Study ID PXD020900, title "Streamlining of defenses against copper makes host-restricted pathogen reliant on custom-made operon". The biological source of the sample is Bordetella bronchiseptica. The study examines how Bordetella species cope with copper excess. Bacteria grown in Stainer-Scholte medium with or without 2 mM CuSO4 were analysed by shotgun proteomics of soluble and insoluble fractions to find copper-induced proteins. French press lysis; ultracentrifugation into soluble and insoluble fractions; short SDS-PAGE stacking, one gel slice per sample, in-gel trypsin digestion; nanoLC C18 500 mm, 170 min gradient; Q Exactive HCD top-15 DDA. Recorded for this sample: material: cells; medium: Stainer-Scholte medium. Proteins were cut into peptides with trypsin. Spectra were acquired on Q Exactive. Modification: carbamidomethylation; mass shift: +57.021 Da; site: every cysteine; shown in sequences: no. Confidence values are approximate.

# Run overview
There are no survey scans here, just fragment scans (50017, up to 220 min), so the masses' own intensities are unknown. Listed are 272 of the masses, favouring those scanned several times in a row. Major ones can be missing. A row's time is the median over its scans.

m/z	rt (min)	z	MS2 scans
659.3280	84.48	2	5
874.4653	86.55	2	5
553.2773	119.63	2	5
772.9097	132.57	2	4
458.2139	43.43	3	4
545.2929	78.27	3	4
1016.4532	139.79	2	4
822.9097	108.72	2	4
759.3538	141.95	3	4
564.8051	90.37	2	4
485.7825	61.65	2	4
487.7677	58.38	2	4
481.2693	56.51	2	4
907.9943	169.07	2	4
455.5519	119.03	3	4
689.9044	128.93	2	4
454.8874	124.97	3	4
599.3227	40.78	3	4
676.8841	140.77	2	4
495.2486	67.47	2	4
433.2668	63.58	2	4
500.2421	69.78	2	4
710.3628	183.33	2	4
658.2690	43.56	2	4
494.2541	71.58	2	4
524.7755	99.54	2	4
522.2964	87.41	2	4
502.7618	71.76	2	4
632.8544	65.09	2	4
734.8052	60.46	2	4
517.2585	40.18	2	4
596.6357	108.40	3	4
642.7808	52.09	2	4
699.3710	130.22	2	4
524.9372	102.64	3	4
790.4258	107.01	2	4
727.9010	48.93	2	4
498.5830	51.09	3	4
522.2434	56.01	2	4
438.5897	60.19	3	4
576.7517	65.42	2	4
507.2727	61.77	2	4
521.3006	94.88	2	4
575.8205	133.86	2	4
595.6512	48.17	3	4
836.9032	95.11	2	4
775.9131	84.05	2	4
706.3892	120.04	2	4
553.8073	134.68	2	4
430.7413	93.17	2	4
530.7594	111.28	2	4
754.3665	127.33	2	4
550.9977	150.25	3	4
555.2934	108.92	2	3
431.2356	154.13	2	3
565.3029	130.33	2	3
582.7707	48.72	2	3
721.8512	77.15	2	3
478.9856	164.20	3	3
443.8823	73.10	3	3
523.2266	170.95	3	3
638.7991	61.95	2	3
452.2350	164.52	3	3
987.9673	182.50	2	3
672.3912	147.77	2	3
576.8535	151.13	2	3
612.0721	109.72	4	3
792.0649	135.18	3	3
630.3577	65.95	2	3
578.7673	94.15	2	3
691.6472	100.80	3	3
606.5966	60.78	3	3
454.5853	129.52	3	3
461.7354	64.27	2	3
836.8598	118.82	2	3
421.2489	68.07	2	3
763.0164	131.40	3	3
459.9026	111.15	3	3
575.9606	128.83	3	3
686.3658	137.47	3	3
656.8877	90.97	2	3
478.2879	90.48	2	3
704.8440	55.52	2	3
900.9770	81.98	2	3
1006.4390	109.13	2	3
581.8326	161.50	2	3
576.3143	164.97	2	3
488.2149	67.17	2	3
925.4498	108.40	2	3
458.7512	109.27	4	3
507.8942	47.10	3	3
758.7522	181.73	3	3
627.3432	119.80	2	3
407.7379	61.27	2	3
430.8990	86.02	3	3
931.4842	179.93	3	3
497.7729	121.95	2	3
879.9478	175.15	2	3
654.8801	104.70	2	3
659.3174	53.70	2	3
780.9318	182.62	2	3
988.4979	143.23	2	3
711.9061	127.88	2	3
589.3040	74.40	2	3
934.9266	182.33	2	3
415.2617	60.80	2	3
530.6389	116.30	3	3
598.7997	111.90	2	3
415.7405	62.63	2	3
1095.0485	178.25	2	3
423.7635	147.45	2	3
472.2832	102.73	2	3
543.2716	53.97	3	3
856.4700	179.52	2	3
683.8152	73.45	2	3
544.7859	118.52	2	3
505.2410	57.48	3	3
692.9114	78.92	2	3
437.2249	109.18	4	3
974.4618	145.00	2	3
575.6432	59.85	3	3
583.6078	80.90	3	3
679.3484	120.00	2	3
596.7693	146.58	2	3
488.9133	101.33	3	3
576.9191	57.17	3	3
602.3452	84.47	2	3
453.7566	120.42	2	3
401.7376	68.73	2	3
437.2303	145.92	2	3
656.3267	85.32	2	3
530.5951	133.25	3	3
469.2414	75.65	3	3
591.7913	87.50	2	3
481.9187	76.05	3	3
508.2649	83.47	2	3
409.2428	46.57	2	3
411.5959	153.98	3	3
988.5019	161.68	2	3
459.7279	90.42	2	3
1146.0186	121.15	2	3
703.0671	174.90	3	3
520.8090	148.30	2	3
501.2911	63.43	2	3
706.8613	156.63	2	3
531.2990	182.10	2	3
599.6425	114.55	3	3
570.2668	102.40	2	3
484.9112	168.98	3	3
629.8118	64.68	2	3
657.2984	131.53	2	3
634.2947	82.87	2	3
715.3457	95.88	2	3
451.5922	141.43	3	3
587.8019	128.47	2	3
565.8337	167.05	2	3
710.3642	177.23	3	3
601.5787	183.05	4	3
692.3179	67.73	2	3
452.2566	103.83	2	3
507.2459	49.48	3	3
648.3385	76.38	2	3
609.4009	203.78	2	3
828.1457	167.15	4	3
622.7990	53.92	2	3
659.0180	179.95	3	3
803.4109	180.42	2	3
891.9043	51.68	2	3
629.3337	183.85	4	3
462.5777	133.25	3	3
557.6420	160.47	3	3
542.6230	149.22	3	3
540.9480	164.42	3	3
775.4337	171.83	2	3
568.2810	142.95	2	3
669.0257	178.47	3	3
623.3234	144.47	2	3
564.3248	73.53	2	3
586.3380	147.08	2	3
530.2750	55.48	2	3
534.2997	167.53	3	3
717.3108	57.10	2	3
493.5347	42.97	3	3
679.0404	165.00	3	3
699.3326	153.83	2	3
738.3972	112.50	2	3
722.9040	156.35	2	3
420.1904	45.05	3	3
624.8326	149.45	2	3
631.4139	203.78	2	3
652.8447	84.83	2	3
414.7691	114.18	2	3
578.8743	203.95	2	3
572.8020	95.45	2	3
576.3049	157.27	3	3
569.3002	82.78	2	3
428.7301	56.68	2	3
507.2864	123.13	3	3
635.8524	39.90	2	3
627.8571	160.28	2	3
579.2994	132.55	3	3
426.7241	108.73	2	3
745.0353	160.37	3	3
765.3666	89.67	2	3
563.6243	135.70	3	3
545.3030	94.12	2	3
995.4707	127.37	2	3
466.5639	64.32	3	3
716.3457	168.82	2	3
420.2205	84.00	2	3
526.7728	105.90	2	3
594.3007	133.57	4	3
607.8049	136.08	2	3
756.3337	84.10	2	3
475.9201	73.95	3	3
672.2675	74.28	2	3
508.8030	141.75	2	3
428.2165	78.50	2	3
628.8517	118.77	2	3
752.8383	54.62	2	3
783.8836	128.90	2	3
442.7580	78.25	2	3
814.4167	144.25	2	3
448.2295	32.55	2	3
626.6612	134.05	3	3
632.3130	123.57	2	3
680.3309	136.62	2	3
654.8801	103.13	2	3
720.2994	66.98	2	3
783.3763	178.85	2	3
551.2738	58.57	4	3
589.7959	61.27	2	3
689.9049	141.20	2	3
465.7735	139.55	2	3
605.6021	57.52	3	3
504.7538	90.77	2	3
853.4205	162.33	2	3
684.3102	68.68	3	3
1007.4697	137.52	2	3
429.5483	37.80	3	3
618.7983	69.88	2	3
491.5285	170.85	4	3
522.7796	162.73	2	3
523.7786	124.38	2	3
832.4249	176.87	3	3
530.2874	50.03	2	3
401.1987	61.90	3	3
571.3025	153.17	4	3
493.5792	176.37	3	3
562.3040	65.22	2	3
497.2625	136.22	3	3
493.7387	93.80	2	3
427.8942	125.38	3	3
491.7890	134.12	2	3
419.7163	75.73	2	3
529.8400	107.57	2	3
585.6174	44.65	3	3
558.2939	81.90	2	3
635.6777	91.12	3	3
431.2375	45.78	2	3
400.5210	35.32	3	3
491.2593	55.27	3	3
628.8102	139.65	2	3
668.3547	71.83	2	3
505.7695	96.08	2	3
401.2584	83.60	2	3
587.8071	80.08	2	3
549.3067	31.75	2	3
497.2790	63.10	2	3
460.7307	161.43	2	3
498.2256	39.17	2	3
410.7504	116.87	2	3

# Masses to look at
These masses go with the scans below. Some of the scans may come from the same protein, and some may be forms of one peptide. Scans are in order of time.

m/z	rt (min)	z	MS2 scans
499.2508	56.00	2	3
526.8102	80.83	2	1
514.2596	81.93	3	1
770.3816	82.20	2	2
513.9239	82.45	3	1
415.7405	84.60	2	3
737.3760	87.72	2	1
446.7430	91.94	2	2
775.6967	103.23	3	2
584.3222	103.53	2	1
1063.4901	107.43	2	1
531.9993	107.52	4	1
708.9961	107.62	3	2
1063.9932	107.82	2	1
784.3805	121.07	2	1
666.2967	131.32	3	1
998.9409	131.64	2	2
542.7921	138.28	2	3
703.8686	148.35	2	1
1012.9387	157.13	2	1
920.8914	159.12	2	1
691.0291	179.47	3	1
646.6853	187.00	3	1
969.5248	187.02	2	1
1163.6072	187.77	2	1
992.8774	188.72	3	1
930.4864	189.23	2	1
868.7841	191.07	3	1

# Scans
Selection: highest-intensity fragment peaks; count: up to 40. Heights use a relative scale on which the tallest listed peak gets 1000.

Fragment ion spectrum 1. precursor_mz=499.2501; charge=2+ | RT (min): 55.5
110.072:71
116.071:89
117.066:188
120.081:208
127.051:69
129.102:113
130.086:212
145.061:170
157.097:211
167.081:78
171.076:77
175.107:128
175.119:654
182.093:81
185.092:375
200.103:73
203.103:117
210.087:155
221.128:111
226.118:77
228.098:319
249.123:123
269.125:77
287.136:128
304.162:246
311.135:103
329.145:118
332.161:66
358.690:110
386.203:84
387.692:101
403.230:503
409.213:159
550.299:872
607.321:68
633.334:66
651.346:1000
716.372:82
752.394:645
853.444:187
Top hit: GSTTTFVER
Certainty: 0.99
Source protein: Sulfate-binding protein (sbp, A0ABR4R9Y7)
Ions assigned:
y5: 651.346
y4: 550.299
y1: 175.119
y6: 752.394
y3: 403.230
internal TT-H2O: 185.092
b3-H2O: 228.098
y2: 304.162
imm F: 120.081
a2: 117.066
y7: 853.444
b2: 145.061
y2-NH3: 287.136
internal TT-CO: 175.107
internal TF: 249.123
b4-H2O: 329.145
internal TT: 203.103
internal TF-CO: 221.128
y3-NH3: 386.203
b2-H2O: 127.051
y5-H2O: 633.334

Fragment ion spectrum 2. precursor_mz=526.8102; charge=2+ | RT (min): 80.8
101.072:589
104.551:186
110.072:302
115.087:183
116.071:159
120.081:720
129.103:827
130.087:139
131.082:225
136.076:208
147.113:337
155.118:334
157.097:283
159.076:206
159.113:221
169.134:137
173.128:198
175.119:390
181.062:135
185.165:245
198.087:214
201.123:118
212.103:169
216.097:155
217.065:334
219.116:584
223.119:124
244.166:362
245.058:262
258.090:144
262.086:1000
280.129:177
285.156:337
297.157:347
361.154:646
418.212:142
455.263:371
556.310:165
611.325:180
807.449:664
Top hit: GVQVITPNPK
Certainty: 0.99
Source protein: Sulfate-binding protein (sbp, A0ABR4R9Y7)
Ions assigned:
a2: 129.103
imm Q: 101.072
y4: 455.263
y2: 244.166
y1: 147.113
b3: 285.156
b2: 157.097
y5: 556.310
y1-NH3: 130.087

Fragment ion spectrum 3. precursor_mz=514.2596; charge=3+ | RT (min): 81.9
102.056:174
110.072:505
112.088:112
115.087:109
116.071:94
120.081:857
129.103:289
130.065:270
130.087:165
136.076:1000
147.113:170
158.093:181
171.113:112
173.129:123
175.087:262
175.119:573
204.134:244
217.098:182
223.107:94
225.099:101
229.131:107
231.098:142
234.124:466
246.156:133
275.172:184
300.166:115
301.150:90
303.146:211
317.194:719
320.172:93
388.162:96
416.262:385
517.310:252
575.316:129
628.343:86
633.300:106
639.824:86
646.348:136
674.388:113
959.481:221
Top hit: NFYRPTDETVAAR as its M+1 isotope
Certainty: 0.99
Source protein: Sulfate-binding protein (sbp, A0ABR4R9Y7)
Ions assigned:
imm Y: 136.076
imm F: 120.081
y3: 317.194
y1: 175.119
a2: 234.124
y4: 416.262
y5: 517.310
y9: 959.481
y1-NH3: 158.093
imm E: 102.056
internal ET: 231.098
y6: 646.348
y2: 246.156
y3-NH3: 300.166
imm R-NH3: 112.088
internal VA: 171.113
y2-NH3: 229.131
internal YR: 320.172
y11²⁺: 639.824
y6-H2O: 628.343

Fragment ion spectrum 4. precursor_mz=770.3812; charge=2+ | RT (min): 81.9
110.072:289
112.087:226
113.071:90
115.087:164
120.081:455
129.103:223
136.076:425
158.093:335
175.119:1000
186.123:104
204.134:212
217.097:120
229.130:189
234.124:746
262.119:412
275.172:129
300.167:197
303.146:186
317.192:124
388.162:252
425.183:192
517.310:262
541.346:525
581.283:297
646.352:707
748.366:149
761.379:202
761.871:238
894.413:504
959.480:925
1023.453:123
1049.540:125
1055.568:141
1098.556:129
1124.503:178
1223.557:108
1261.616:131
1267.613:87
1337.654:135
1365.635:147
Top hit: NFYRPTDETVAAR
Certainty: 0.99
Source protein: Sulfate-binding protein (sbp, A0ABR4R9Y7)
Ions assigned:
y1: 175.119
y9: 959.480
a2: 234.124
y6: 646.352
b7: 894.413
imm F: 120.081
imm Y: 136.076
b2: 262.119
y1-NH3: 158.093
b4: 581.283
y5: 517.310
prec-NH3²⁺: 761.871
imm R-NH3: 112.087
y7: 761.379
y3-NH3: 300.167
b3: 425.183
y2-NH3: 229.130
b9: 1124.503
b12: 1365.635
a12: 1337.654
y11-NH3: 1261.616
y10-NH3: 1098.556
y3: 317.192
b8: 1023.453

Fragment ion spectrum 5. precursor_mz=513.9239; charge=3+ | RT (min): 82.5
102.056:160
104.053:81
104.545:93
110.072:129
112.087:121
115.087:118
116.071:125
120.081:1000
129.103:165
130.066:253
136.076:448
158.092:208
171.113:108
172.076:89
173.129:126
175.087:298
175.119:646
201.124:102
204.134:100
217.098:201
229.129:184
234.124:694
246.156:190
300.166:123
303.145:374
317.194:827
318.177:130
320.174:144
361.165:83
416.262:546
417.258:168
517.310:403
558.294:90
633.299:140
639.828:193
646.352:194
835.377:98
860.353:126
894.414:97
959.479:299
Same neutral mass as scan 4, at another charge. Recurring here: that scan's b7, y1, y3, y5, y6 and y9.
Top hit: NFYRPTDETVAAR
Certainty: 0.99
Source protein: Sulfate-binding protein (sbp, A0ABR4R9Y7)
Ions assigned:
imm F: 120.081
y3: 317.194
a2: 234.124
y1: 175.119
y4: 416.262
imm Y: 136.076
y5: 517.310
y9: 959.479
y1-NH3: 158.092
y6: 646.352
y11²⁺: 639.828
y2: 246.156
y2-NH3: 229.129
imm E: 102.056
internal YR: 320.174
internal TV-CO: 173.129
y3-NH3: 300.166
imm R-NH3: 112.087
internal VA: 171.113
internal TV: 201.124
b7: 894.414
y10²⁺: 558.294

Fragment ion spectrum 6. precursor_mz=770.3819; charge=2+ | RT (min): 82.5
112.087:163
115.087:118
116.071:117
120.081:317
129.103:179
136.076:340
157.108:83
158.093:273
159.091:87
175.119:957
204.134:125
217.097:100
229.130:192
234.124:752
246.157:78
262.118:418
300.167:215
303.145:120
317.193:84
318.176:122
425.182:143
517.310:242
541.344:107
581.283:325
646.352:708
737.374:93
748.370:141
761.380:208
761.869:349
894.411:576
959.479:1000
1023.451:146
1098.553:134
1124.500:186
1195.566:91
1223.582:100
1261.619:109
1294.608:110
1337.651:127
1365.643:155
Same neutral mass as scan 5, in a different charge state and at about the same time. Recurring here: that scan's b7, y1, y2, y3, y5, y6 and y9.
Top hit: NFYRPTDETVAAR
Certainty: 0.99
Source protein: Sulfate-binding protein (sbp, A0ABR4R9Y7)
Ions assigned:
y9: 959.479
y1: 175.119
a2: 234.124
y6: 646.352
b7: 894.411
b2: 262.118
prec-NH3²⁺: 761.869
imm Y: 136.076
b4: 581.283
imm F: 120.081
y1-NH3: 158.093
y5: 517.310
y3-NH3: 300.167
y7: 761.380
y2-NH3: 229.130
b9: 1124.500
imm R-NH3: 112.087
b12: 1365.643
b8: 1023.451
b3: 425.182
y10-NH3: 1098.553
a12: 1337.651
b11: 1294.608
y11-NH3: 1261.619
y3: 317.193
y1-H2O: 157.108
y2: 246.157

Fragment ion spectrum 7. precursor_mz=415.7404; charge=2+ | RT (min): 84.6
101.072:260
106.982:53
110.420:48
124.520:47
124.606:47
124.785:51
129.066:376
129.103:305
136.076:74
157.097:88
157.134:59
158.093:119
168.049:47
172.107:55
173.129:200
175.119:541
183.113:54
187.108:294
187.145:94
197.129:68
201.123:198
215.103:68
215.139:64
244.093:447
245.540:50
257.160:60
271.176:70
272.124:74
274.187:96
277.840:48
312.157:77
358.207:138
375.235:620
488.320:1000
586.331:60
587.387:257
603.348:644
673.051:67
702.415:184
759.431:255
Top hit: AGDVISIR
Certainty: 0.60
Close rivals: AGVDLTVR - 0.30
Another sequence also explains some of the peaks.
Source protein: Small ribosomal subunit protein uS4 (rpsD, P0A4C6), if the peptide is right
Ions assigned under the best match:
y4: 488.320
y3: 375.235
y1: 175.119
b3: 244.093
b2: 129.066
internal DV-CO: 187.108
a2: 101.072
y5: 587.387
y7: 759.431
internal IS-CO: 173.129
internal IS: 201.123
y6: 702.415
y3-NH3: 358.207
y1-NH3: 158.093
internal GDV: 272.124
y2-NH3: 271.176
internal DV: 215.103
internal IS-H2O: 183.113

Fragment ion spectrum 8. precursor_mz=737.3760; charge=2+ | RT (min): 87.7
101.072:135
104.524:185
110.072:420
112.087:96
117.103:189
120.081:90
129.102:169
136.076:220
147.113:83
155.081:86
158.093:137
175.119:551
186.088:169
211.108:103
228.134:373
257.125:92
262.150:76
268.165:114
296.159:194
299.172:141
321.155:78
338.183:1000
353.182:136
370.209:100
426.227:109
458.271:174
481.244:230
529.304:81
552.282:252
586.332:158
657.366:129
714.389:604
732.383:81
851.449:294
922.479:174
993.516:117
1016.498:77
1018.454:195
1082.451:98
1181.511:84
Top hit: (pyro)-QAIGQAAHGAGAPVSR
Certainty: 0.90
Source protein: Thiamine-monophosphate kinase (thiL, A0ABR4RHV9)
Ions assigned:
y8: 714.389
y1: 175.119
imm H: 110.072
y9: 851.449
b6: 552.282
b5: 481.244
b3: 296.159
y10: 922.479
y4: 458.271
internal GQ: 186.088
y6: 586.332
internal IGQ: 299.172
y1-NH3: 158.093
b4: 353.182
imm Q: 101.072
y7: 657.366
y11: 993.516
a3: 268.165
y9²⁺: 426.227
internal AIGQ: 370.209
imm R-NH3: 112.087
internal GQA: 257.125
a2: 155.081
y5: 529.304
b12: 1016.498
y2: 262.150

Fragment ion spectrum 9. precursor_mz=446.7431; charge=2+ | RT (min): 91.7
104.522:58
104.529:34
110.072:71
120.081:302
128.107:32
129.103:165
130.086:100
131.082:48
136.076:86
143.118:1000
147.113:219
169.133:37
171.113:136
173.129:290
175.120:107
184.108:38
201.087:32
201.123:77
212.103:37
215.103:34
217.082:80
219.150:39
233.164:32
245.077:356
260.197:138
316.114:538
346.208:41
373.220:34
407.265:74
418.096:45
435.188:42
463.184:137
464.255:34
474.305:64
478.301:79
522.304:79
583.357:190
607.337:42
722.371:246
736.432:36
Top hit: AVDEAFIK
Certainty: 0.99
Source protein: Sulfate-binding protein (sbp, A0ABR4R9Y7)
Ions assigned:
a2: 143.118
internal DEA: 316.114
internal DE: 245.077
imm F: 120.081
y6: 722.371
y1: 147.113
y1-H2O: 129.103
y2: 260.197
internal DEAF: 463.184
b2: 171.113
y1-NH3: 130.086
internal DE-CO: 217.082
y4: 478.301
y3: 407.265
y5: 607.337
internal VD: 215.103
internal EA: 201.087

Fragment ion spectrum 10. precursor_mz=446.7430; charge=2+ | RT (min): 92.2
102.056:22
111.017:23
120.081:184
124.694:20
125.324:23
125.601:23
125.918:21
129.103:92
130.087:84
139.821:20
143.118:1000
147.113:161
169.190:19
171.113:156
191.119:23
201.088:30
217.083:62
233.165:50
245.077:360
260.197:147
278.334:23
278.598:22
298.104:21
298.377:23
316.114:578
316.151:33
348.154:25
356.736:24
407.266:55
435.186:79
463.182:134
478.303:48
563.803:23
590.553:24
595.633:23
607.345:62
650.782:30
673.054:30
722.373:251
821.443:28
Same precursor as scan 9. The peaks in common include that scan's b2, y1, y2, y3, y4, y5 and y6.
Top hit: AVDEAFIK
Certainty: 0.99
Source protein: Sulfate-binding protein (sbp, A0ABR4R9Y7)
Ions assigned:
a2: 143.118
internal DEA: 316.114
internal DE: 245.077
y6: 722.373
imm F: 120.081
y1: 147.113
b2: 171.113
y2: 260.197
internal DEAF: 463.182
y1-H2O: 129.103
y1-NH3: 130.087
internal DE-CO: 217.083
y5: 607.345
y3: 407.266
y4: 478.303
internal EA: 201.088
y7: 821.443
internal EAF: 348.154
imm E: 102.056
internal DEA-H2O: 298.104

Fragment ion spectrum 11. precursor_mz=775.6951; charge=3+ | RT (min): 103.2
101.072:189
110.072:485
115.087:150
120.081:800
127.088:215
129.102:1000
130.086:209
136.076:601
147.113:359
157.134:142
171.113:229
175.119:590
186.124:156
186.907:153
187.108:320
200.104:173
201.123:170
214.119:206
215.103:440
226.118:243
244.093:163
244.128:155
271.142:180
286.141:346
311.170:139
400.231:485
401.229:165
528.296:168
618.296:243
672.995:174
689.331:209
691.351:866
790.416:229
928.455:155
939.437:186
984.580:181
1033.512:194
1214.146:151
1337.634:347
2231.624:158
Top hit: AQKDHFSDGGTFDQVYQPQR as its M+1 isotope
Certainty: 0.90
Source protein: Sulfate-binding protein (sbp, A0ABR4R9Y7)
Ions assigned:
y5: 691.351
imm F: 120.081
imm Y: 136.076
y1: 175.119
imm H: 110.072
y3: 400.231
internal QP: 226.118
y6: 790.416
y12-H2O²⁺: 689.331
y8: 1033.512
imm Q: 101.072
b2: 200.104
y4: 528.296
internal DQ: 244.093
internal KD: 244.128
b3-NH3: 311.170

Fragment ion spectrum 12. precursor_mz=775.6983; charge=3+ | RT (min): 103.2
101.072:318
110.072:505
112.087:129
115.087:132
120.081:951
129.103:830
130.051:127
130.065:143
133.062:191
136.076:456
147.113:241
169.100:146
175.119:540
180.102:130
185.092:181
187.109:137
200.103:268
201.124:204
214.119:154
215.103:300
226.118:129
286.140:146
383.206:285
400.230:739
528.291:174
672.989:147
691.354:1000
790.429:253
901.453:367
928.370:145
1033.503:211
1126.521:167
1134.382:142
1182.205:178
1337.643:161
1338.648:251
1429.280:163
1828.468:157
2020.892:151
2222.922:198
Top hit: AQKDHFSDGGTFDQVYQPQR as its M+1 isotope
Certainty: 0.90
Source protein: Sulfate-binding protein (sbp, A0ABR4R9Y7)
Ions assigned:
y5: 691.354
imm F: 120.081
y3: 400.230
y1: 175.119
imm H: 110.072
imm Y: 136.076
y7-NH3: 901.453
imm Q: 101.072
y3-NH3: 383.206
b2: 200.103
y6: 790.429
y11: 1338.648
y8: 1033.503
y4: 528.291
internal QP: 226.118
imm R-NH3: 112.087

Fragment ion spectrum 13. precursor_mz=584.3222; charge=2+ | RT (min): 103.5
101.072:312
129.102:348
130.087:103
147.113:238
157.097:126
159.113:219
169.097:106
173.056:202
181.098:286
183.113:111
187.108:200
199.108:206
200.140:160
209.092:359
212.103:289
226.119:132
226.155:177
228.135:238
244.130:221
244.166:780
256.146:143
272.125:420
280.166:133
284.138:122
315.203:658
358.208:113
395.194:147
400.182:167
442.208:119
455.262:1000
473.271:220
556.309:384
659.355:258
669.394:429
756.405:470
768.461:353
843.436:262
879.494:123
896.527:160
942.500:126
Compared with scan 2, the neutral mass is about 115.02 Da heavier. Shared peaks include that scan's y1, y2, y4 and y5. Shifted by that mass: scan 2's b2 to 272.125 (b3 here), b3 to 400.182 (b4 here).
Top hit: DGVQVITPNPK
Certainty: 0.99
Source protein: Sulfate-binding protein (sbp, A0ABR4R9Y7)
Ions assigned:
y4: 455.262
y2: 244.166
y6: 669.394
b3: 272.125
y5: 556.309
y7: 768.461
y1-H2O: 129.102
imm Q: 101.072
internal PN: 212.103
internal TP-H2O: 181.098
internal VQ: 228.135
y1: 147.113
a3: 244.130
internal TP: 199.108
b2: 173.056
y2-H2O: 226.155
b4: 400.182
internal VQ-CO: 200.140
y8: 896.527
internal GV: 157.097
y8-NH3: 879.494
y3: 358.208
y1-NH3: 130.087
Probable second peptide in the scan: EPVSPWGTPAK (2+), giving y3 315.203, y5 473.271, y6 659.355, y7 756.405, y8 843.436, y9 942.500

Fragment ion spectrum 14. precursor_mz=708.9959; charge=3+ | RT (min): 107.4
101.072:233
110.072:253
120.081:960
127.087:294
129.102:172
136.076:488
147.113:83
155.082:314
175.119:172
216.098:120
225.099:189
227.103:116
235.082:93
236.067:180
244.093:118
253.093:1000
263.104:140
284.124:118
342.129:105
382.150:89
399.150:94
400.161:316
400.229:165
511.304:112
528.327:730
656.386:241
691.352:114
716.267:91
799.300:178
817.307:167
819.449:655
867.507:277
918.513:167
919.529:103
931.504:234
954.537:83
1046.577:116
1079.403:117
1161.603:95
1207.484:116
Top hit: DHFSDGGTFDQVYQPQRK
Certainty: 0.99
Source protein: Sulfate-binding protein (sbp, A0ABR4R9Y7)
Ions assigned:
b2: 253.093
imm F: 120.081
y4: 528.327
y6: 819.449
imm Y: 136.076
b3: 400.161
imm H: 110.072
y5: 656.386
imm Q: 101.072
a2: 225.099
b8-H2O: 799.300
y1-H2O: 129.102
y7: 918.513
b8: 817.307
internal FD: 263.104
internal GGT: 216.098
internal DQ: 244.093
b10: 1079.403
y8: 1046.577
y4-NH3: 511.304
y9: 1161.603
b2-H2O: 235.082
b7: 716.267
b3-H2O: 382.150
y1: 147.113

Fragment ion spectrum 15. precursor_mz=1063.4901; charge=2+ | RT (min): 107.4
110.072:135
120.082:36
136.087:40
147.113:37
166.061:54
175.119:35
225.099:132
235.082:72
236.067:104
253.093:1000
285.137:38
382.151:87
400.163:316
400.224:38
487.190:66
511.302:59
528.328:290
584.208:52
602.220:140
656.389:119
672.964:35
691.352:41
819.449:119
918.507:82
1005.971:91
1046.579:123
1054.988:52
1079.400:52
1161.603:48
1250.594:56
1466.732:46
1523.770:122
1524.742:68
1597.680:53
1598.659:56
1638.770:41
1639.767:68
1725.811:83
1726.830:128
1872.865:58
Top hit: DHFSDGGTFDQVYQPQRK as its M+1 isotope
Certainty: 0.99
Source protein: Sulfate-binding protein (sbp, A0ABR4R9Y7)
Ions assigned:
b2: 253.093
b3: 400.163
y4: 528.328
b5: 602.220
imm H: 110.072
a2: 225.099
y8: 1046.579
y13: 1523.770
y6: 819.449
y5: 656.389
b3-H2O: 382.151
y15: 1725.811
y7: 918.507
b2-H2O: 235.082
y14 13C: 1639.767
b4: 487.190
y4-NH3: 511.302
y16: 1872.865
b14: 1597.680
b10: 1079.400
b5-H2O: 584.208
y9: 1161.603
y12: 1466.732
y14: 1638.770
internal HF: 285.137
y1: 147.113
imm F: 120.082

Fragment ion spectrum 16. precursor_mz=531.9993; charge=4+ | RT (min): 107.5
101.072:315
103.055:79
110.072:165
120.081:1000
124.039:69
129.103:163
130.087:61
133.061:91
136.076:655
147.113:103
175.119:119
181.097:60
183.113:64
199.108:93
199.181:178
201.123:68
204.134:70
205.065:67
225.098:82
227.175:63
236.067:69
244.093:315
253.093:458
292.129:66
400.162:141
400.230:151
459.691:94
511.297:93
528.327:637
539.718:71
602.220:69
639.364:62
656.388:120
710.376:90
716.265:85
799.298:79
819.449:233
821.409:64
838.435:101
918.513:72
The same neutral mass as scan 14, at another charge and at about the same time. Recurring here: scan 14's b2, b3, b7, y1, y4, y5, y6 and y7.
Top hit: DHFSDGGTFDQVYQPQRK
Certainty: 0.99
Source protein: Sulfate-binding protein (sbp, A0ABR4R9Y7)
Ions assigned:
imm F: 120.081
imm Y: 136.076
y4: 528.327
b2: 253.093
imm Q: 101.072
internal DQ: 244.093
y6: 819.449
imm H: 110.072
y1-H2O: 129.103
b3: 400.162
y5: 656.388
y1: 147.113
y4-NH3: 511.297
b7: 716.265
a2: 225.098
b8-H2O: 799.298
y7: 918.513
b5: 602.220
internal YQ: 292.129
y5-NH3: 639.364
y1-NH3: 130.087

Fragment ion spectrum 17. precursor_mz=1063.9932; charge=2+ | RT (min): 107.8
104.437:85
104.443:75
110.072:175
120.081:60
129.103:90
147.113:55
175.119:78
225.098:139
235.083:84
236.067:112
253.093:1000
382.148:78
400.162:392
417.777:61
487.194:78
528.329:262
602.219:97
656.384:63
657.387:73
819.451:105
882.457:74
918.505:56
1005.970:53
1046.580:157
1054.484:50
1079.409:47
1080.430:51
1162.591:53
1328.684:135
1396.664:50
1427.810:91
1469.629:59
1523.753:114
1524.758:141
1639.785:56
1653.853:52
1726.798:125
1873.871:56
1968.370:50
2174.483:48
Top hit: DHFSDGGTFDQ(deam)VYQPQRK as its M+1 isotope
Certainty: 0.85
Source protein: Sulfate-binding protein (sbp, A0ABR4R9Y7)
Ions assigned:
b2: 253.093
b3: 400.162
y4: 528.329
imm H: 110.072
y13: 1524.758
a2: 225.098
y15: 1726.798
y6: 819.451
b5: 602.219
y1-H2O: 129.103
b2-H2O: 235.083
b3-H2O: 382.148
b4: 487.194
y5 13C: 657.387
y5: 656.384
imm F: 120.081
y16: 1873.871
y14: 1639.785
y7: 918.505
y1: 147.113
y17²⁺: 1005.970
y9: 1162.591
prec-H2O²⁺: 1054.484
b10: 1079.409

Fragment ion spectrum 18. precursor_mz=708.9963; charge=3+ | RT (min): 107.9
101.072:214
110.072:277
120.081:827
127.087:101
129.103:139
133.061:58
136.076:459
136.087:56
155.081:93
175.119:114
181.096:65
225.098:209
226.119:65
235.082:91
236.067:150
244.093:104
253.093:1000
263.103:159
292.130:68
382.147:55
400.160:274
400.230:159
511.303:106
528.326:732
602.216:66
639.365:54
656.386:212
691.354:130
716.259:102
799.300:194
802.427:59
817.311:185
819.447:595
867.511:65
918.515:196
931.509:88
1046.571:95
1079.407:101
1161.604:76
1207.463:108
The same neutral mass as scan 16, at another charge and at about the same time. The peaks in common include scan 16's b2, b3, b5, b7, y4, y5, y6 and y7.
Top hit: DHFSDGGTFDQVYQPQRK
Certainty: 0.99
Source protein: Sulfate-binding protein (sbp, A0ABR4R9Y7)
Ions assigned:
b2: 253.093
imm F: 120.081
y4: 528.326
y6: 819.447
imm Y: 136.076
imm H: 110.072
b3: 400.160
imm Q: 101.072
y5: 656.386
a2: 225.098
y7: 918.515
b8-H2O: 799.300
b8: 817.311
internal FD: 263.103
y1-H2O: 129.103
b11: 1207.463
y4-NH3: 511.303
internal DQ: 244.093
b7: 716.259
b10: 1079.407
y8: 1046.571
b2-H2O: 235.082
y9: 1161.604
internal YQ: 292.130
b5: 602.216
internal QP: 226.119
y6-NH3: 802.427
b3-H2O: 382.147
y5-NH3: 639.365

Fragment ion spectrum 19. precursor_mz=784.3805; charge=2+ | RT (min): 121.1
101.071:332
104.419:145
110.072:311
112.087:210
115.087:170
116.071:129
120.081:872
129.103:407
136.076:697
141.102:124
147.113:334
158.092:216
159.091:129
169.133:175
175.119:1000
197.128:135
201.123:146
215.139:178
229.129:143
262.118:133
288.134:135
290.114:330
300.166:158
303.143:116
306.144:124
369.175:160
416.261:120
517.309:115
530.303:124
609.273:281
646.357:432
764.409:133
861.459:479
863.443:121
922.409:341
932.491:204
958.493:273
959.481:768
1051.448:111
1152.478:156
Against scan 5, the neutral mass is about 28.00 Da heavier. Recurring here: that scan's y1, y4, y5, y6 and y9. Moved by the same mass: that scan's b7 to 922.409.
Top hit: (fo)-NFYRPTDETVAAR
Certainty: 0.85
Source protein: Sulfate-binding protein (sbp, A0ABR4R9Y7)
Ions assigned:
y1: 175.119
imm F: 120.081
y9: 959.481
imm Y: 136.076
y6: 646.357
b7: 922.409
b2: 290.114
b4: 609.273
y1-NH3: 158.092
imm R-NH3: 112.087
y3-NH3: 300.166
internal TV: 201.123
y2-NH3: 229.129
a2: 262.118
y4: 416.261
y5: 517.309
b8: 1051.448

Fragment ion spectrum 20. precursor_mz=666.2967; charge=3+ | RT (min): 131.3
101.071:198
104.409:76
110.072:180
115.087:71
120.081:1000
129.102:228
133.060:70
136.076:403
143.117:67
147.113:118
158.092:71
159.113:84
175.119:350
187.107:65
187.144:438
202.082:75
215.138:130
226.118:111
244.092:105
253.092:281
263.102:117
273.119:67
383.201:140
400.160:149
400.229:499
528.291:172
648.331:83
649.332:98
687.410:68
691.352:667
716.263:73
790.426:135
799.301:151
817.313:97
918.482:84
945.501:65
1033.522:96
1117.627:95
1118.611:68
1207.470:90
Relative to scan 14, this peptide measures about 128.10 Da lighter. Shared peaks include scan 14's b2, b3, b7 and b8. Moved by the same mass: that scan's y4 to 400.229 (y3 here), y5 to 528.291 (y4 here), y6 to 691.352 (y5 here), y7 to 790.426 (y6 here), y8 to 918.482 (y7 here).
Top hit: DHFSDGGTFDQVYQPQR
Certainty: 0.99
Source protein: Sulfate-binding protein (sbp, A0ABR4R9Y7)
Ions assigned:
imm F: 120.081
y5: 691.352
y3: 400.229
imm Y: 136.076
y1: 175.119
b2: 253.092
imm Q: 101.071
imm H: 110.072
y4: 528.291
b8-H2O: 799.301
b3: 400.160
y3-NH3: 383.201
y6: 790.426
internal FD: 263.102
internal QP: 226.118
internal DQ: 244.092
b8: 817.313
y8: 1033.522
b11: 1207.470
y7: 918.482
b7: 716.263
y1-NH3: 158.092

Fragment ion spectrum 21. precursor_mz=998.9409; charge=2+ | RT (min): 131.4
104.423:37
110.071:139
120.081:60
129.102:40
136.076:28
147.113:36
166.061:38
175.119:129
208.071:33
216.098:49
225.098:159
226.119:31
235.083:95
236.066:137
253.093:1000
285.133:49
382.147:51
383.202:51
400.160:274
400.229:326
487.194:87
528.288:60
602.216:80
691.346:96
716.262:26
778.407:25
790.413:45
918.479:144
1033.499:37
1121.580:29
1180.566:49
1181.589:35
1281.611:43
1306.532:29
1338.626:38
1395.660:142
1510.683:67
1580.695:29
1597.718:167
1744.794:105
Same neutral mass as scan 20, in a different charge state and at about the same time. Shared peaks include that scan's b7, y1, y3, y4, y5, y6, y7 and y8.
Top hit: DHFSDGGTFDQVYQPQR
Certainty: 0.99
Source protein: Sulfate-binding protein (sbp, A0ABR4R9Y7)
Ions assigned:
b2: 253.093
y3: 400.229
b3: 400.160
y14: 1597.718
a2: 225.098
y7: 918.479
y12: 1395.660
imm H: 110.071
y1: 175.119
y15: 1744.794
y5: 691.346
b2-H2O: 235.083
b4: 487.194
b5: 602.216
y13: 1510.683
imm F: 120.081
y4: 528.288
y3-NH3: 383.202
b3-H2O: 382.147
y9: 1180.566
internal GGT: 216.098
internal HF: 285.133
y6: 790.413
y10: 1281.611
y11: 1338.626
y8: 1033.499
internal QP: 226.119
y14-NH3: 1580.695
b12: 1306.532
imm Y: 136.076
b7: 716.262

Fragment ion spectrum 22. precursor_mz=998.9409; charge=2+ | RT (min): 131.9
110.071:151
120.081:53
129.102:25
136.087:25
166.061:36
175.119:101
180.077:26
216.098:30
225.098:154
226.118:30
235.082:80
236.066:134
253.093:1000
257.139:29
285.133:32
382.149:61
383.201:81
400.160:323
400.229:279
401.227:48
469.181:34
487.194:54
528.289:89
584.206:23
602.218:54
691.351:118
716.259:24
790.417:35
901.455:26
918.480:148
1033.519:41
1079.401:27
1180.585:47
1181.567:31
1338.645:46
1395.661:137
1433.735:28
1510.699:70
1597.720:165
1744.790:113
Same precursor as scan 21. Recurring here: scan 21's y6, y7, y9, y11, y12, y13, y14 and y15.
Top hit: DHFSDGGTFDQVYQPQR
Certainty: 0.99
Source protein: Sulfate-binding protein (sbp, A0ABR4R9Y7)
Ions assigned:
b2: 253.093
b3: 400.160
y3: 400.229
y14: 1597.720
a2: 225.098
imm H: 110.071
y7: 918.480
y12: 1395.661
y5: 691.351
y15: 1744.790
y1: 175.119
y4: 528.289
y3-NH3: 383.201
b2-H2O: 235.082
y13: 1510.699
b3-H2O: 382.149
b4: 487.194
b5: 602.218
imm F: 120.081
y9: 1180.585
y11: 1338.645
y6: 790.417
b4-H2O: 469.181
internal HF: 285.133
internal GGT: 216.098
internal QP: 226.118
internal HF-CO: 257.139
b10: 1079.401
y7-NH3: 901.455
b7: 716.259
b5-H2O: 584.206

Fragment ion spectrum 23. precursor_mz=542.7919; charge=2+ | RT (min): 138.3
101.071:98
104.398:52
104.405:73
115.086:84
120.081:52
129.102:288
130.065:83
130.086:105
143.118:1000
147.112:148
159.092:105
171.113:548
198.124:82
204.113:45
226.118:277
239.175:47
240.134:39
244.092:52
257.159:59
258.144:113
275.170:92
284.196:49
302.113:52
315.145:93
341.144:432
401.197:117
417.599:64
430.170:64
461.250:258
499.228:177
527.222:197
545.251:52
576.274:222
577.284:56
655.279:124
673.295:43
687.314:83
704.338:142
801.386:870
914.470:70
Top hit: GLLPQDWQK
Certainty: 0.99
Source protein: Sulfate-binding protein (sbp, A0ABR4R9Y7)
Ions assigned:
a2: 143.118
y6: 801.386
b2: 171.113
internal PQD: 341.144
y1-H2O: 129.102
internal PQ: 226.118
y3: 461.250
y4: 576.274
internal PQDW: 527.222
y1: 147.112
y5: 704.338
internal PQDWQ: 655.279
y6²⁺: 401.197
y2-NH3: 258.144
imm W: 159.092
y1-NH3: 130.086
imm Q: 101.071
internal WQ: 315.145
y2: 275.170
y5-NH3: 687.314
internal PQ-CO: 198.124
y7: 914.470
internal QDW: 430.170
y2-H2O: 257.159
internal QD: 244.092
internal DW: 302.113
b3: 284.196

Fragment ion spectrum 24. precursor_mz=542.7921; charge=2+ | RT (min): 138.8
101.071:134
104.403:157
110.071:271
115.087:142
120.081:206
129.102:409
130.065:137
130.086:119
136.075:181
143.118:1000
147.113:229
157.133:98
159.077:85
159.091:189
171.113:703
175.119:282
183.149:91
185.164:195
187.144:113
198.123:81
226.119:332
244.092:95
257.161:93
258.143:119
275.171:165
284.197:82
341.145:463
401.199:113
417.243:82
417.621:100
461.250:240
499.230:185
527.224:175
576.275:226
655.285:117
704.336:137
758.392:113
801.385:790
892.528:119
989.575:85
Same precursor as scan 23. Shared peaks include scan 23's b3, y1, y2, y3, y4, y5, y6 and y6²⁺.
Top hit: GLLPQDWQK
Certainty: 0.99
Source protein: Sulfate-binding protein (sbp, A0ABR4R9Y7)
Ions assigned:
a2: 143.118
y6: 801.385
b2: 171.113
internal PQD: 341.145
y1-H2O: 129.102
internal PQ: 226.119
y3: 461.250
y1: 147.113
y4: 576.275
imm W: 159.091
internal PQDW: 527.224
y2: 275.171
y5: 704.336
imm Q: 101.071
y1-NH3: 130.086
y2-NH3: 258.143
internal PQDWQ: 655.285
y6²⁺: 401.199
internal QD: 244.092
y2-H2O: 257.161
b3: 284.197
internal PQ-CO: 198.123

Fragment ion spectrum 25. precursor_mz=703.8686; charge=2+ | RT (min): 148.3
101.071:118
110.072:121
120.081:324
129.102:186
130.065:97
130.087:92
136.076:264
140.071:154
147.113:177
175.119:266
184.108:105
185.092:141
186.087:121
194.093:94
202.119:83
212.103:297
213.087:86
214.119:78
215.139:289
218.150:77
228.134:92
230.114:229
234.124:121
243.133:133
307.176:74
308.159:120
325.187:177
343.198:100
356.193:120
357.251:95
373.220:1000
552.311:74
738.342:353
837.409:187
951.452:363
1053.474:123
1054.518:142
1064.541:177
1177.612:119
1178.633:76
Top hit: QTLLNVSYDPTR
Certainty: 0.99
Source protein: Sulfate-binding protein (sbp, A0ABR4R9Y7)
Ions assigned:
y3: 373.220
y8: 951.452
y6: 738.342
b2-H2O: 212.103
internal TL: 215.139
y1: 175.119
imm Y: 136.076
b2: 230.114
y7: 837.409
b3-H2O: 325.187
y9: 1064.541
y3-NH3: 356.193
y10: 1177.612
a1: 101.071
b3: 343.198
internal LN: 228.134
b2-NH3: 213.087
a2: 202.119
internal NV: 214.119
b5-H2O: 552.311

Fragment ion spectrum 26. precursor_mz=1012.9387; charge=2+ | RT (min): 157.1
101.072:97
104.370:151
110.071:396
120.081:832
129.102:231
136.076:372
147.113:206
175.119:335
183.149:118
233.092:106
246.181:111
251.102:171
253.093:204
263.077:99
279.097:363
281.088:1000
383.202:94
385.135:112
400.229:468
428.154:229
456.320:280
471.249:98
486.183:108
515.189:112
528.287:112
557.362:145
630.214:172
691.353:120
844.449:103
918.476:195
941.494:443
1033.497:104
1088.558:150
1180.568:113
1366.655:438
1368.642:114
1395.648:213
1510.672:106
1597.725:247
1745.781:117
Compared with scan 20, the neutral mass is about 27.99 Da heavier. Recurring here: scan 20's y1, y3, y4, y5 and y7. Shifted by that mass: scan 20's b2 to 281.088, b3 to 428.154.
Top hit: (fo)-DHFSDGGTFDQVYQPQR
Certainty: 0.85
Source protein: Sulfate-binding protein (sbp, A0ABR4R9Y7)
Ions assigned:
b2: 281.088
imm F: 120.081
y3: 400.229
imm H: 110.071
imm Y: 136.076
y1: 175.119
y14: 1597.725
b3: 428.154
y12: 1395.648
a2: 253.093
y7: 918.476
b5: 630.214
y5: 691.353
y9: 1180.568
y4: 528.287
b4: 515.189
y13: 1510.672
y8: 1033.497
b2-H2O: 263.077
imm Q: 101.072
y3-NH3: 383.202

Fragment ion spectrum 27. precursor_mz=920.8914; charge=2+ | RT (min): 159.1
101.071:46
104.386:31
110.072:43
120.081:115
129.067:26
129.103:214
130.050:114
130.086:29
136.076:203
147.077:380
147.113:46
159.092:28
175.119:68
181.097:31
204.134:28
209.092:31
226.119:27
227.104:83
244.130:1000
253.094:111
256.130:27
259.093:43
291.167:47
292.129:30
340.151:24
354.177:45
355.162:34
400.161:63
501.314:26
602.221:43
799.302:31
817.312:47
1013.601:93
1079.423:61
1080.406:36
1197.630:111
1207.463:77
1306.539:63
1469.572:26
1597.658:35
Compared with scan 21, this peptide measures about 156.10 Da lighter. Recurring here: scan 21's b2, b3, b5 and b12. Shifted by that mass: that scan's y3 to 244.130 (y2 here).
Top hit: DHFSDGGTFDQVYQPQ
Certainty: 0.99
Source protein: Sulfate-binding protein (sbp, A0ABR4R9Y7)
Ions assigned:
y2: 244.130
y1: 147.077
imm Y: 136.076
imm F: 120.081
y1-NH3: 130.050
b2: 253.094
y2-NH3: 227.104
b11: 1207.463
b3: 400.161
b12: 1306.539
b8: 817.312
imm Q: 101.071
y3-H2O: 354.177
b5: 602.221
imm H: 110.072
b14: 1597.658
y3-NH3: 355.162
b8-H2O: 799.302
internal YQ: 292.129
y2-H2O: 226.119
y1-H2O: 129.067

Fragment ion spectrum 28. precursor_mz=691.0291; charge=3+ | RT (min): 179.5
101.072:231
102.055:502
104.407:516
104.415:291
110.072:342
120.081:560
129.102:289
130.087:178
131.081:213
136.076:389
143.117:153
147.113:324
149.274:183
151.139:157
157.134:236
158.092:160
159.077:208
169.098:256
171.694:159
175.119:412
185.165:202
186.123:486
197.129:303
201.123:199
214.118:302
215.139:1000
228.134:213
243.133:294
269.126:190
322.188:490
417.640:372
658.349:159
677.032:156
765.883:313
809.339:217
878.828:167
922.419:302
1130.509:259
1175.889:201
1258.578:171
Top hit: unknown

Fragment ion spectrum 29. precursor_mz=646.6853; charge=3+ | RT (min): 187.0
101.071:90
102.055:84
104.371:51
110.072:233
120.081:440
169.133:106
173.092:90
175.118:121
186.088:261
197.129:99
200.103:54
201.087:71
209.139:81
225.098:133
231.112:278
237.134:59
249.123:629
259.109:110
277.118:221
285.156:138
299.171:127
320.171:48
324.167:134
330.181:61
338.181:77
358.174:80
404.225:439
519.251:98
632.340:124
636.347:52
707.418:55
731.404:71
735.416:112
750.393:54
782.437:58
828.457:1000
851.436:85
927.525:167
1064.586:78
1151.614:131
Top hit: EFVGQLLSHVPVLDTGAR
Certainty: 0.99
Source protein: Sulfate-binding protein (sbp, A0ABR4R9Y7)
Ions assigned:
y8: 828.457
a2: 249.123
imm F: 120.081
y4: 404.225
internal GQ: 186.088
imm H: 110.072
b2: 277.118
y9: 927.525
internal VGQ: 285.156
internal SHV: 324.167
internal SH: 225.098
y11: 1151.614
internal GQL: 299.171
y6: 632.340
y1: 175.118
b2-H2O: 259.109
internal VP-CO: 169.133
internal VP: 197.129
y5: 519.251
imm Q: 101.071
a1: 102.055
internal HV-CO: 209.139
b3-H2O: 358.174
y10: 1064.586
internal LSH: 338.181
y7: 731.404
internal HV: 237.134
internal LSH-H2O: 320.171

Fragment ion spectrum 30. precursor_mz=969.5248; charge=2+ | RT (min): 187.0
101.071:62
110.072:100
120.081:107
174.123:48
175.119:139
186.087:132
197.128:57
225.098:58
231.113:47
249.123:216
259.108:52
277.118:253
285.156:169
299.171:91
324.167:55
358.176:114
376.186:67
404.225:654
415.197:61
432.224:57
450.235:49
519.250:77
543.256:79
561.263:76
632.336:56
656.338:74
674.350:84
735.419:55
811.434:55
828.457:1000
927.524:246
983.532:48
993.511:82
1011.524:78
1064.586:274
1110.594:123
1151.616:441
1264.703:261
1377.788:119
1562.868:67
Same neutral mass as scan 29, in a different charge state and at about the same time. Recurring here: scan 29's y1, y4, y5, y6, y8, y9, y10 and y11.
Top hit: EFVGQLLSHVPVLDTGAR
Certainty: 0.99
Source protein: Sulfate-binding protein (sbp, A0ABR4R9Y7)
Ions assigned:
y8: 828.457
y4: 404.225
y11: 1151.616
y10: 1064.586
y12: 1264.703
b2: 277.118
y9: 927.524
a2: 249.123
internal VGQ: 285.156
y1: 175.119
internal GQ: 186.087
b10: 1110.594
y13: 1377.788
b3-H2O: 358.176
imm F: 120.081
imm H: 110.072
internal GQL: 299.171
b6: 674.350
b9-H2O: 993.511
b5-H2O: 543.256
b9: 1011.524
y5: 519.250
b5: 561.263
b6-H2O: 656.338
b3: 376.186
y15: 1562.868
imm Q: 101.071
b4-H2O: 415.197
internal SH: 225.098
internal FVGQ: 432.224
internal VP: 197.128
y6: 632.336
y8-NH3: 811.434
internal SHV: 324.167
b2-H2O: 259.108
a9: 983.532

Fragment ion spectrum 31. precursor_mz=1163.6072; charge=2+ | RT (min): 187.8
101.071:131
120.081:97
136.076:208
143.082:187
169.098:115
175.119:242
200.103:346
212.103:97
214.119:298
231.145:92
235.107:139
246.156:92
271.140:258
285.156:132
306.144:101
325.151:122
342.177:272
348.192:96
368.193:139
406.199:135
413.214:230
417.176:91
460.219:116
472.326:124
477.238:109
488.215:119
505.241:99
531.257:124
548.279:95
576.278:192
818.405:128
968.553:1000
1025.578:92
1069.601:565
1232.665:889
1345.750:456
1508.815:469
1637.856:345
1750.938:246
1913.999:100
Top hit: AAAQAYLEYLYTPAAQEIIAR
Certainty: 0.99
Source protein: Sulfate-binding protein (sbp, A0ABR4R9Y7)
Ions assigned:
y9: 968.553
y11: 1232.665
y10: 1069.601
y13: 1508.815
y12: 1345.750
internal AQ: 200.103
y14: 1637.856
b3: 214.119
b4: 342.177
internal AAQ: 271.140
y15: 1750.938
y1: 175.119
b5: 413.214
imm Y: 136.076
b6: 576.278
b2: 143.082
internal PAAQ: 368.193
internal AY: 235.107
internal YLE: 406.199
imm Q: 101.071
b8: 818.405
y4: 472.326
b4-NH3: 325.151
internal PA: 169.098
internal AYLE: 477.238
y16: 1913.999
internal AYL: 348.192
a6: 548.279
y2: 246.156

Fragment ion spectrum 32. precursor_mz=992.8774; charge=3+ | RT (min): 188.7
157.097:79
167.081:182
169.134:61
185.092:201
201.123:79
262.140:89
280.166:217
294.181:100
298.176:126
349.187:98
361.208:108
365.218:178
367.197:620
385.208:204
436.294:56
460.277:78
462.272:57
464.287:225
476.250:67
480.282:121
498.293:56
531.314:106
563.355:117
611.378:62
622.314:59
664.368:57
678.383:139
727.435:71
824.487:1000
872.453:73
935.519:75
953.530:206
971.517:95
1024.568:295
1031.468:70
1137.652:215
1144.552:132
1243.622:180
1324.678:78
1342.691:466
Top hit: EELGPDKFDIVVPSLSILAEPPVAVVDK
Certainty: 0.90
Source protein: Sulfate-binding protein (sbp, A0ABR4R9Y7)
Ions assigned:
y8: 824.487
b12: 1342.691
y10: 1024.568
internal PPVAV: 464.287
internal PSL-H2O: 280.166
y11: 1137.652
y9: 953.530
internal PSLS: 385.208
internal PS: 185.092
internal PS-H2O: 167.081
b11: 1243.622
internal PPVA: 365.218
b10: 1144.552
internal PSL: 298.176
internal PPVAVV: 563.355
y3: 361.208
y5: 531.314
internal PPV: 294.181
y2: 262.140
internal PS-CO: 157.097
internal SL: 201.123
b12-H2O: 1324.678
y4: 460.277
y9-H2O: 935.519
y7: 727.435
b9: 1031.468
internal PSLSIL: 611.378
b11²⁺: 622.314
internal PSLSI: 498.293

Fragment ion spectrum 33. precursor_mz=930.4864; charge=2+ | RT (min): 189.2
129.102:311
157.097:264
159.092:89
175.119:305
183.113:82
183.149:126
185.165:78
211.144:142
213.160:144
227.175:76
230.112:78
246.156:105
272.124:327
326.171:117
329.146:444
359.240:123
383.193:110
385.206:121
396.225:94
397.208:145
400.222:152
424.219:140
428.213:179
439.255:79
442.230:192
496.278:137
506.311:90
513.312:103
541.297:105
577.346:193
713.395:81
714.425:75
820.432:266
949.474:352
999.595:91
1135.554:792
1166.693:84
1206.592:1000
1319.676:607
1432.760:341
Top hit: GVGDVLLAWENEAFLAR
Certainty: 0.99
Source protein: Sulfate-binding protein (sbp, A0ABR4R9Y7)
Ions assigned:
y10: 1206.592
y9: 1135.554
y11: 1319.676
b4: 329.146
y8: 949.474
y12: 1432.760
internal VGD: 272.124
a2: 129.102
y1: 175.119
y7: 820.432
b2: 157.097
y5: 577.346
b5: 428.213
a5: 400.222
internal VL: 213.160
y3: 359.240
internal GDVL: 385.206
y2: 246.156
b6: 541.297
y4: 506.311
imm W: 159.092
internal VL-CO: 185.165
internal LL: 227.175

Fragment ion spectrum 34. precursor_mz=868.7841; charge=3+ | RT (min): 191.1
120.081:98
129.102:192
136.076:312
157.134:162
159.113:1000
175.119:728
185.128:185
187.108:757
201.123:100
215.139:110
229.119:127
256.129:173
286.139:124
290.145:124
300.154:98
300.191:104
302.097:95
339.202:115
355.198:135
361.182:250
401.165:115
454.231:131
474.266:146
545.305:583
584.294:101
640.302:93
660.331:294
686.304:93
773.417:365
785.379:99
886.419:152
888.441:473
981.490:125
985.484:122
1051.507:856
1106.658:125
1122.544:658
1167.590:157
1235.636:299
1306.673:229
Top hit: SVIDGLDADVVTLALAYDIDAIADR
Certainty: 0.99
Source protein: Sulfate-binding protein (sbp, A0ABR4R9Y7)
Ions assigned:
a2: 159.113
y9: 1051.507
b2: 187.108
y1: 175.119
y10: 1122.544
y5: 545.305
y8: 888.441
y7: 773.417
imm Y: 136.076
y11: 1235.636
y6: 660.331
y3: 361.182
y12: 1306.673
internal LA: 185.128
internal LA-CO: 157.134
b12-H2O: 1167.590
b9: 886.419
y4: 474.266
b5-H2O: 454.231
internal ID: 229.119
y2: 290.145
internal IDG: 286.139
b10: 985.484
internal DGLD: 401.165
internal TL: 215.139
b3: 300.191
internal VT: 201.123
internal LDA: 300.154
internal DAD: 302.097

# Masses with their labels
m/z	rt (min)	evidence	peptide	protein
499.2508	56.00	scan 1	GSTTTFVER	sbp
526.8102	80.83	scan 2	GVQVITPNPK	sbp
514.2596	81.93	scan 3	NFYRPTDETVAAR as its M+1 isotope	sbp
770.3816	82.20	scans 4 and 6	NFYRPTDETVAAR	sbp
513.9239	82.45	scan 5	NFYRPTDETVAAR	sbp
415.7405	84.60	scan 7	AGDVISIR (uncertain)	rpsD, if the peptide is right
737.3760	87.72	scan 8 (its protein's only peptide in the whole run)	(pyro)-QAIGQAAHGAGAPVSR	thiL (rests on one peptide)
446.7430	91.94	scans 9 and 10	AVDEAFIK	sbp
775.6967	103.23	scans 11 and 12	AQKDHFSDGGTFDQVYQPQR as its M+1 isotope	sbp
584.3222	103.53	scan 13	DGVQVITPNPK	sbp
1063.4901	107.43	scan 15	DHFSDGGTFDQVYQPQRK as its M+1 isotope	sbp
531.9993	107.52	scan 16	DHFSDGGTFDQVYQPQRK	sbp
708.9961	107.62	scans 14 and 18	DHFSDGGTFDQVYQPQRK	sbp
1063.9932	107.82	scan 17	DHFSDGGTFDQ(deam)VYQPQRK as its M+1 isotope	sbp
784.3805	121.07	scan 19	(fo)-NFYRPTDETVAAR	sbp
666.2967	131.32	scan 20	DHFSDGGTFDQVYQPQR	sbp
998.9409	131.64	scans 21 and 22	DHFSDGGTFDQVYQPQR	sbp
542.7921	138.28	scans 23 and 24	GLLPQDWQK	sbp
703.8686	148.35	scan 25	QTLLNVSYDPTR	sbp
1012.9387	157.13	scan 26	(fo)-DHFSDGGTFDQVYQPQR	sbp
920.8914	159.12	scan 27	DHFSDGGTFDQVYQPQ	sbp
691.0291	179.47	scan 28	unknown	-
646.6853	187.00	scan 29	EFVGQLLSHVPVLDTGAR	sbp
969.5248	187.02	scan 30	EFVGQLLSHVPVLDTGAR	sbp
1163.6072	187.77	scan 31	AAAQAYLEYLYTPAAQEIIAR	sbp
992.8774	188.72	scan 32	EELGPDKFDIVVPSLSILAEPPVAVVDK	sbp
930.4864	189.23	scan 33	GVGDVLLAWENEAFLAR	sbp
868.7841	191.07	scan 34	SVIDGLDADVVTLALAYDIDAIADR	sbp

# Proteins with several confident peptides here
- Scans 1, 2, 3, 4, 5, 6, 9, 10, 11, 12, 13, 14, 15, 16, 17, 18, 19, 20, 21, 22, 23, 24, 25, 26, 27, 29, 30, 31, 32, 33 and 34: 16 peptides of Sulfate-binding protein (sbp, A0ABR4R9Y7). These scans cover residues 40-51, 56-63, 88-121, 155-165, 194-265, 274-307 and 331-351 of its 351 residues.